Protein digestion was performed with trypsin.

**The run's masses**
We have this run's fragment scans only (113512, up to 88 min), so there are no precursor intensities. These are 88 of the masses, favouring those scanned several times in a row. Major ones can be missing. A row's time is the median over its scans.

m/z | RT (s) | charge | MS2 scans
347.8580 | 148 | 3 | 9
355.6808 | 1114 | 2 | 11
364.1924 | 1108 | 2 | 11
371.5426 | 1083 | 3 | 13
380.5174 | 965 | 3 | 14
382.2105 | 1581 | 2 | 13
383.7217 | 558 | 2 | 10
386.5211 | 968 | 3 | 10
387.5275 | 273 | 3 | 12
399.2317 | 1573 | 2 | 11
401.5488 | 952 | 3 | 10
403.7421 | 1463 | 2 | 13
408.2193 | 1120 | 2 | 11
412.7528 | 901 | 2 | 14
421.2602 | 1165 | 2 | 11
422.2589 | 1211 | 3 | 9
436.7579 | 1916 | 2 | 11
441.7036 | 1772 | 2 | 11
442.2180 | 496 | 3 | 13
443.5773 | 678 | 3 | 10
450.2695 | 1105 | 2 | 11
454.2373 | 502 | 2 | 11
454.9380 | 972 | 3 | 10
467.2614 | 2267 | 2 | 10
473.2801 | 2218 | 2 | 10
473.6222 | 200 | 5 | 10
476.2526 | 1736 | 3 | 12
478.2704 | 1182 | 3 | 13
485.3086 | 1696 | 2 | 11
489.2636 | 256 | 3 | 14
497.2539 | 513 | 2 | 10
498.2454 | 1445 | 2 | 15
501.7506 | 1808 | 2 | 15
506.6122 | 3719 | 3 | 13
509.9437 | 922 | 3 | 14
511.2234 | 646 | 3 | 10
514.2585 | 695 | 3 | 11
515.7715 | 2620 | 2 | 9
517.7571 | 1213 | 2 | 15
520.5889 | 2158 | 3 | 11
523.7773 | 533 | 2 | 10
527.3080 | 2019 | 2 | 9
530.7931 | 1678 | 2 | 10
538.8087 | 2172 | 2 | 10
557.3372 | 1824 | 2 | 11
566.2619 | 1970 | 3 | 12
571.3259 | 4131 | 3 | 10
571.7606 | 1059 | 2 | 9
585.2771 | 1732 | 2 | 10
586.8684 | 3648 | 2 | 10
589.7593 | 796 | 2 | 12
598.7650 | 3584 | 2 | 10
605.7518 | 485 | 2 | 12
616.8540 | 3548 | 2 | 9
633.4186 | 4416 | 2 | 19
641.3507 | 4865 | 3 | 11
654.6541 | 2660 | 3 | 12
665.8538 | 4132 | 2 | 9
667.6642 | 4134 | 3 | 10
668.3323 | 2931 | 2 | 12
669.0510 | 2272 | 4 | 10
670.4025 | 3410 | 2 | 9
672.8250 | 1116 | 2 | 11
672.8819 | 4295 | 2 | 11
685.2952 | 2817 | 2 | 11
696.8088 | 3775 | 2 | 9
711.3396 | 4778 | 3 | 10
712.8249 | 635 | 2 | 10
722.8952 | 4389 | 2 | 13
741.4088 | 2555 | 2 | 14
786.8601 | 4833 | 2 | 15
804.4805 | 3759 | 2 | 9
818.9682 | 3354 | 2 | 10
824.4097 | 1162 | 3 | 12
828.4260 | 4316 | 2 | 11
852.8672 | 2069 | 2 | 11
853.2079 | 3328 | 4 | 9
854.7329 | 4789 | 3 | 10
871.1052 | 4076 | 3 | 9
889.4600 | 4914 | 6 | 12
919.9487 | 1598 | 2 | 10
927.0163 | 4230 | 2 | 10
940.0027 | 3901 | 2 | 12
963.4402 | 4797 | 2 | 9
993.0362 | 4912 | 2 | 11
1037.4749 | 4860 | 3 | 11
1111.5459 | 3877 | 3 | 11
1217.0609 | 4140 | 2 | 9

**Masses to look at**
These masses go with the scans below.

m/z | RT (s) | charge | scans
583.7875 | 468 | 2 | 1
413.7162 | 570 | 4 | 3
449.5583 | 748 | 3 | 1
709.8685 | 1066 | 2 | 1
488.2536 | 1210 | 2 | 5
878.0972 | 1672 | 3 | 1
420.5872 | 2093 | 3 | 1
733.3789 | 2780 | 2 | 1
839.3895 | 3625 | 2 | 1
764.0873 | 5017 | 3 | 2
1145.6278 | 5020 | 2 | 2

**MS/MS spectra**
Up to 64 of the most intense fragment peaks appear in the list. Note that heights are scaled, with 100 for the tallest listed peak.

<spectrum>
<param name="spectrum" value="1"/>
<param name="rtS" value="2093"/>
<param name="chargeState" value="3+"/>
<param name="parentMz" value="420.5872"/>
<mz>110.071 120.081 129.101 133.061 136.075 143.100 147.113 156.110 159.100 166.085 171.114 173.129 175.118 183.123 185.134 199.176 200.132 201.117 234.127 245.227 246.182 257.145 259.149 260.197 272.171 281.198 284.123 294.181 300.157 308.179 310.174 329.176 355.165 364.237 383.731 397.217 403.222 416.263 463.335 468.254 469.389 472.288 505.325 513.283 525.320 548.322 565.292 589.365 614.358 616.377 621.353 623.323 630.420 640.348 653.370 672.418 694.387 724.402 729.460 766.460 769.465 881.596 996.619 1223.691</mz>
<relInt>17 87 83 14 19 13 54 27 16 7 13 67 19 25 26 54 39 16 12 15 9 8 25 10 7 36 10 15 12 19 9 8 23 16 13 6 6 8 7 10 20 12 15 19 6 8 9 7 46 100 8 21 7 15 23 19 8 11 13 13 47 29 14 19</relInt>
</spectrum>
Labelled peaks: 147.113 y1 +K; 525.320 y5; 653.370 y7 +GA; 766.460 y8 +L; 383.731 y8^2+; 310.174 b3 +[Gln->pyro-Glu]-QVV; 129.101 y1-H2O; 589.365 b6-H2O; 548.322 b12-H2O^2+; 110.071 H immonium
Proposed peptides:
1. [Gln->pyro-Glu]-QVVALLGAHALGK [probable]

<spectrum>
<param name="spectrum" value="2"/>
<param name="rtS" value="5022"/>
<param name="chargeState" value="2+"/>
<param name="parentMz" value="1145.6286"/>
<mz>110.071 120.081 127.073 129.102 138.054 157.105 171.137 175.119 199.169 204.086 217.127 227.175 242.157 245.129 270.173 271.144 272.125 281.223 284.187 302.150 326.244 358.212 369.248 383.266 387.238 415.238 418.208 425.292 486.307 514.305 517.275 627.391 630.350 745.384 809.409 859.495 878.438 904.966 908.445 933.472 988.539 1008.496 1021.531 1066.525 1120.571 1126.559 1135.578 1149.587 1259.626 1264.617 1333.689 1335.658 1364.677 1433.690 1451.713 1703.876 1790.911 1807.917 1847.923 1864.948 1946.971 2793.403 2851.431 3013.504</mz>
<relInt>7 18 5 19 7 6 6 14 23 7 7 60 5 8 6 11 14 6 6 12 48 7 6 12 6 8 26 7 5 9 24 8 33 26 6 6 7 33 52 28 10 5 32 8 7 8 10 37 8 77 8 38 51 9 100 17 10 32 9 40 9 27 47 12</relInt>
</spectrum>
Labelled peaks: 175.119 y1 +R; 418.208 y3 +NE; 517.275 y4 +V; 630.350 y5 +I; 745.384 y6 +D; 908.445 y7 +Y; 1021.531 y8 +I; 1149.587 y9 +Q; 1364.677 y11 +SQ; 1451.713 y12 +S; 904.966 y15^2+ +PFL; 933.472 y16^2+ +G; 227.175 b2 +LL; 326.244 b3 +V; 1259.626 y10-H2O; 1433.690 y12-H2O; 1790.911 y15-H2O; 1847.923 y16-H2O; 1946.971 y17-H2O; 245.129 internal PF; 302.150 internal GPF; 358.212 internal PFL; 369.248 internal LVVG; 120.081 F immonium
Proposed peptides:
1. LLVVGPFLSSQQIYDIVNER [secure]

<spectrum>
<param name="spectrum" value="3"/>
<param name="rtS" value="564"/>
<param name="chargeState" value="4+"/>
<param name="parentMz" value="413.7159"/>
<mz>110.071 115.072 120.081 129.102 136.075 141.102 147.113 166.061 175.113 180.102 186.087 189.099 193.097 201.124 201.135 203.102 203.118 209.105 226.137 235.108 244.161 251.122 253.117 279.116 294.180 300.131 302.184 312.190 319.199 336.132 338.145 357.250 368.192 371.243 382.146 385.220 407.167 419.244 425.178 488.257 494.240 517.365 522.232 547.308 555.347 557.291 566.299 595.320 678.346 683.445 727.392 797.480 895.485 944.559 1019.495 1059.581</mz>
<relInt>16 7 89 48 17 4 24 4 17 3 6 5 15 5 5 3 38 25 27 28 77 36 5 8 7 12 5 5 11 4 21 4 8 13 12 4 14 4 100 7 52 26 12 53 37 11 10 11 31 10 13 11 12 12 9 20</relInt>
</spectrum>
Labelled peaks: 147.113 y1 +K; 244.161 y2 +P; 357.250 y3 +L; 555.347 y5 +PT; 683.445 y6 +K; 797.480 y7 +N; 944.559 y8 +F; 1059.581 y9 +D; 209.105 b2 +AH; 338.145 b3 +E; 425.178 b4 +S; 522.232 b5 +P; 129.102 y1-H2O; 407.167 b4-H2O; 294.180 internal PTL-H2O; 312.190 internal PTL; 110.071 H immonium; 120.081 F immonium
Proposed peptides:
1. AHESPADFNKPTLPK [secure]

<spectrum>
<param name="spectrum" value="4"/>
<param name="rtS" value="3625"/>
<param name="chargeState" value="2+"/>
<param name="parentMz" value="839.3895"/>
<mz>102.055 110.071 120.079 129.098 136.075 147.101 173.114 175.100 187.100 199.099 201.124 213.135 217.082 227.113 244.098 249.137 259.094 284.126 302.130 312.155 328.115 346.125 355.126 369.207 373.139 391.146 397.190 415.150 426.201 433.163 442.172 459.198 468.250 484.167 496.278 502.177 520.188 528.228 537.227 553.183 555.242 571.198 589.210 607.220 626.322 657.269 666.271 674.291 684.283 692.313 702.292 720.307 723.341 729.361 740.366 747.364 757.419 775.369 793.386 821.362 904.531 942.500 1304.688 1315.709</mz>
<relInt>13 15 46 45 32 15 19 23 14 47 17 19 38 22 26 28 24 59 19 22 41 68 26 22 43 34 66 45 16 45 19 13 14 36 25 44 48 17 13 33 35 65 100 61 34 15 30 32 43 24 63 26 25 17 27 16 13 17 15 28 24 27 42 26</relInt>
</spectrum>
Labelled peaks: -
Proposed peptides: unidentified

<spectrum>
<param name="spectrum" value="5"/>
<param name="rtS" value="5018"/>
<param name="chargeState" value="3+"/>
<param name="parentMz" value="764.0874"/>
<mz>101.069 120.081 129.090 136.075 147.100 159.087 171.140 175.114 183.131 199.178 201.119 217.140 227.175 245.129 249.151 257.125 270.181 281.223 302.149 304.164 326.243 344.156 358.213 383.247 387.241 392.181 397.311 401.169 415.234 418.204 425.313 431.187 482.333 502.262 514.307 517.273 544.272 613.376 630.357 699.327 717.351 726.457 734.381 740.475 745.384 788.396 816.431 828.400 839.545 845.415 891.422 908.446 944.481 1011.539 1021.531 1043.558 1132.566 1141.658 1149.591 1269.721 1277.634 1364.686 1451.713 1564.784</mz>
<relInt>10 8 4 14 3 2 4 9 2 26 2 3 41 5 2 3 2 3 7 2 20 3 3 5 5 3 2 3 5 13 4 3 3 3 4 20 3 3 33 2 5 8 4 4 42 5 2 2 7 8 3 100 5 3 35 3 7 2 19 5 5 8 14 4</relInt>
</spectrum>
Same neutral mass as scan 2, at another charge and at about the same time. The peaks in common include that scan's y4, y5, y6, y7, y8, y9, y11 and y12.
Labelled peaks: 304.164 y2 +ER; 418.204 y3 +N; 517.273 y4 +V; 630.357 y5 +I; 745.384 y6 +D; 908.446 y7 +Y; 1021.531 y8 +I; 1149.591 y9 +Q; 1364.686 y11 +SQ; 1451.713 y12 +S; 1564.784 y13 +L; 227.175 b2 +LL; 326.243 b3 +V; 425.313 b4 +V; 482.333 b5 +G; 726.457 b7 +PF; 839.545 b8 +L; 1141.658 b11 +SSQ; 1269.721 b12 +Q; 891.422 y7-NH3; 502.262 y8-H2O^2+; 1132.566 y9-NH3; 717.351 y12-H2O^2+; 199.178 a2; 245.129 internal PF; 257.125 internal QQ; 302.149 internal GPF; 344.156 internal SQQ; 358.213 internal PFL; 392.181 internal IYD; 415.234 internal GPFL; 431.187 internal SSQQ; 120.081 F immonium; 136.075 Y immonium
Proposed peptides:
1. LLVVGPFLSSQQIYDIVNER [secure]

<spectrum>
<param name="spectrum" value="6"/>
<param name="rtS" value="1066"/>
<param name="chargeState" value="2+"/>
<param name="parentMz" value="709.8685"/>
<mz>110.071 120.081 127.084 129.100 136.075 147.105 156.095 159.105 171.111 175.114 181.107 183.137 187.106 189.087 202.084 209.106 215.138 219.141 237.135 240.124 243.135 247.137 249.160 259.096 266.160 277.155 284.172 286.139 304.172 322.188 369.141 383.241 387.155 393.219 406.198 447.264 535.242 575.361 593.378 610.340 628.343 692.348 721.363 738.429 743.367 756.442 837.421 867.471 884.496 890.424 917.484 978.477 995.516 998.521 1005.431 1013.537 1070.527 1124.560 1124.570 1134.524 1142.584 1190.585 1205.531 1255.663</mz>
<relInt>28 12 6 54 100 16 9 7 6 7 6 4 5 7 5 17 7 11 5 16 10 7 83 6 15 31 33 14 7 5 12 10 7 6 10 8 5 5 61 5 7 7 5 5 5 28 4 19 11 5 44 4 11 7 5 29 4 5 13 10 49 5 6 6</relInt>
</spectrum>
Labelled peaks: 284.172 y2 +HK; 383.241 y3 +V; 593.378 y5 +PL; 756.442 y6 +Y; 884.496 y7 +Q; 1013.537 y8 +E; 1142.584 y9 +E; 1255.663 y10 +L; 628.343 y10^2+; 277.155 b2 +YL; 406.198 b3 +E; 535.242 b4 +E; 266.160 y2-H2O; 867.471 y7-NH3; 1124.570 y9-H2O; 249.160 a2; 215.138 internal LE-CO; 237.135 internal VH; 243.135 internal LE; 110.071 H immonium; 136.075 Y immonium
Proposed peptides:
1. YLEEQYPLVHK [secure]

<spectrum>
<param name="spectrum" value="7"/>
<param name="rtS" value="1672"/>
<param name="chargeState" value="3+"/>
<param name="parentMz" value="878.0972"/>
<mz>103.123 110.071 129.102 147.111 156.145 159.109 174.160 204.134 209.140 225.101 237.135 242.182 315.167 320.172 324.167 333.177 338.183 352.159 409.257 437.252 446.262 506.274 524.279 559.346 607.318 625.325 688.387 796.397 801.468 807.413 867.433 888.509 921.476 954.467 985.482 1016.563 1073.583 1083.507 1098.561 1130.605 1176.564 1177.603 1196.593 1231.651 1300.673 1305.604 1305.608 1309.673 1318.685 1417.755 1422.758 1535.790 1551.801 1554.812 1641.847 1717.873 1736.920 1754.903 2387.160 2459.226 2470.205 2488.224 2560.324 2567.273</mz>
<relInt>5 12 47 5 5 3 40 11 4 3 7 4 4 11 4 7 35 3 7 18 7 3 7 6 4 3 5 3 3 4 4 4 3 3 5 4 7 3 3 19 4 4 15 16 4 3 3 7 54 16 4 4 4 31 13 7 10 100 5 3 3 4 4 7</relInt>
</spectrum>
Labelled peaks: 985.482 y8; 1098.561 y9 +L; 1176.564 b11; 1305.608 b12 +E; 921.476 y8-CH4SO
Proposed peptides:
1. SVYDSRGNPTVEVELTTEKGM[Oxidation]FR isolated at M+1 [uncertain]

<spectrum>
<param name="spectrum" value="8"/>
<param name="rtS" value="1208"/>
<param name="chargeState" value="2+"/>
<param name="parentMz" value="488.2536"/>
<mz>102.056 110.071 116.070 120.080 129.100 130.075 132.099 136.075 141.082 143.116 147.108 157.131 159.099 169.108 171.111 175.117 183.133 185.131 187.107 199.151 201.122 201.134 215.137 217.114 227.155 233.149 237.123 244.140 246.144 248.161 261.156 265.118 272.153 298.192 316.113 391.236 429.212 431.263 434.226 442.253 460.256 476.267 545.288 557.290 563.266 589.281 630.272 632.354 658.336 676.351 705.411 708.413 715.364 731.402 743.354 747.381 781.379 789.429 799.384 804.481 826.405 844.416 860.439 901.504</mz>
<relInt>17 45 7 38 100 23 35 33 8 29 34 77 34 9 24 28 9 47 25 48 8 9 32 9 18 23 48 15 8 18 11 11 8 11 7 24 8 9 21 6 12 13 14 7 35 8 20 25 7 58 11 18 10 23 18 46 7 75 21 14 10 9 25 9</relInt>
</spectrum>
Labelled peaks: 132.099 y1 +L; 233.149 y2 +T; 789.429 y7; 630.272 b6; 743.354 b7 +L; 844.416 b8 +T; 215.137 y2-H2O; 826.405 b8-H2O; 715.364 a7; 102.056 E immonium
Proposed peptides:
1. ADKGEELTL [uncertain]

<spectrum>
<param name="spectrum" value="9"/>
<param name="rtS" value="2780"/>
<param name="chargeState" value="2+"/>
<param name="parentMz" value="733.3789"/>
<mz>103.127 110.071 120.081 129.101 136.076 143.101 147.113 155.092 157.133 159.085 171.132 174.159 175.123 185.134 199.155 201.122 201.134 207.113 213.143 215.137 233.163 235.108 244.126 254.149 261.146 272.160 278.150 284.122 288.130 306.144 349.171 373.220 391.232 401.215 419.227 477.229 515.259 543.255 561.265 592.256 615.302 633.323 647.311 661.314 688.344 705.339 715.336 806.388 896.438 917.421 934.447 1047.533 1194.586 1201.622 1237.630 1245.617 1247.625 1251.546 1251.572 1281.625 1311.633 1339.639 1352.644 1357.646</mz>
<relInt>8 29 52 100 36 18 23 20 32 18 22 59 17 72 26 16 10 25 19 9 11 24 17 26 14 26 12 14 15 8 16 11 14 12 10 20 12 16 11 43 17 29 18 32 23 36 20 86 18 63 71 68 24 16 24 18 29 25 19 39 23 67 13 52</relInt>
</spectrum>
Labelled peaks: 147.113 y1 +K; 349.171 y3 +SD; 477.229 y4 +Q; 592.256 y5 +D; 705.339 y6 +I; 806.388 y7 +T; 934.447 y8 +Q; 1047.533 y9 +L; 1194.586 y10 +F; 1281.625 y11 +S; 272.160 b3 +LAS; 419.227 b4 +F; 129.101 y1-H2O; 244.126 y2-H2O; 917.421 y8-NH3; 515.259 y9-H2O^2+; 254.149 b3-H2O; 401.215 b4-H2O; 157.133 a2; 391.232 a4; 306.144 internal ASF; 120.081 F immonium
Proposed peptides:
1. LASFLQTIDQSDK [secure]

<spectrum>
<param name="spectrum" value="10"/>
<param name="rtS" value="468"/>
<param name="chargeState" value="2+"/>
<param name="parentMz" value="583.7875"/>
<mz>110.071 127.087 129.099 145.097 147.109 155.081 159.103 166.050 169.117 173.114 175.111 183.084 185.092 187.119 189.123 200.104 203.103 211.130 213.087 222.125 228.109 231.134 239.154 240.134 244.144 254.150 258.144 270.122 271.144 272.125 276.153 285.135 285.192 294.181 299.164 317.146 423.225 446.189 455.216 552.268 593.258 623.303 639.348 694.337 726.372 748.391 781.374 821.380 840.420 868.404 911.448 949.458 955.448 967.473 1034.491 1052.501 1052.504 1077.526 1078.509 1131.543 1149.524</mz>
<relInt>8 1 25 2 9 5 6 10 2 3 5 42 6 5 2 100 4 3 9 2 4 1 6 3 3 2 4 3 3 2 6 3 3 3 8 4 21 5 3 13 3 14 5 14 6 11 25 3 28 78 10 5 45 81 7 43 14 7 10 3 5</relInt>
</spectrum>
Labelled peaks: 276.153 y2 +EK; 423.225 y3 +F; 552.268 y4 +E; 623.303 y5 +A; 694.337 y6 +A; 781.374 y7 +S; 868.404 y8 +S; 967.473 y9 +V; 200.104 b2 +AQ; 258.144 y2-H2O; 949.458 y9-H2O; 1077.526 y10-H2O; 1078.509 y10-NH3; 455.216 b5-H2O; 272.125 internal AAE; 317.146 internal SSAA
Proposed peptides:
1. AQVSSAAEFEK [secure]

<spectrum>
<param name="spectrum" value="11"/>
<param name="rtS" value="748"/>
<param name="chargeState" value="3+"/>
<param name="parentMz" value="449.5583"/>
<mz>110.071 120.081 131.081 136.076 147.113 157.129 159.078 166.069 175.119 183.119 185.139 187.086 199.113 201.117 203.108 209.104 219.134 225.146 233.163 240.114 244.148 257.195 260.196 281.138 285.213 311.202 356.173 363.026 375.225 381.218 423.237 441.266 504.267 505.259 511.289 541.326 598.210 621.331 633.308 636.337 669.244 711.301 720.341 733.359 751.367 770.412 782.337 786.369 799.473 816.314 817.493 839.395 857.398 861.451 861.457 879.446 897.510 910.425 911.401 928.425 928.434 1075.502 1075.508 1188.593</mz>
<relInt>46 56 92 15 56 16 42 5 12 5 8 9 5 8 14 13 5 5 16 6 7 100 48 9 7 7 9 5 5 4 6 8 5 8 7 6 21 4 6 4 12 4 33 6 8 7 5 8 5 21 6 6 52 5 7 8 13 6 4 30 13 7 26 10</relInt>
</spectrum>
Labelled peaks: 147.113 y1 +K; 260.196 y2 +L; 375.225 y3 +D; 504.267 y4 +E; 633.308 y5 +E; 720.341 y6 +S; 857.398 y7 +H; 928.434 y8 +A; 1075.508 y9 +F; 1188.593 y10 +I; 159.078 b2 +SA; 839.395 y7-H2O; 910.425 y8-H2O; 911.401 y8-NH3; 131.081 a2; 209.104 internal AH; 356.173 internal FAH; 110.071 H immonium; 120.081 F immonium
Proposed peptides:
1. SAIFAHSEEDLK [secure]

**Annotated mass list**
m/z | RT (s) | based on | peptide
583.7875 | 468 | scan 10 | AQVSSAAEFEK
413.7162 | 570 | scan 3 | AHESPADFNKPTLPK
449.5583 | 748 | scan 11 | SAIFAHSEEDLK
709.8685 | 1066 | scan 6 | YLEEQYPLVHK
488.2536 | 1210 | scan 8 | ADKGEELTL (uncertain)
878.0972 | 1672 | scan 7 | SVYDSRGNPTVEVELTTEKGM[Oxidation]FR isolated at M+1 (uncertain)
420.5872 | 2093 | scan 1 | [Gln->pyro-Glu]-QVVALLGAHALGK
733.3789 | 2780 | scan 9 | LASFLQTIDQSDK
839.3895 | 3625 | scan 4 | unassigned
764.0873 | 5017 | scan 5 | LLVVGPFLSSQQIYDIVNER
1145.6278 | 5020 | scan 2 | LLVVGPFLSSQQIYDIVNER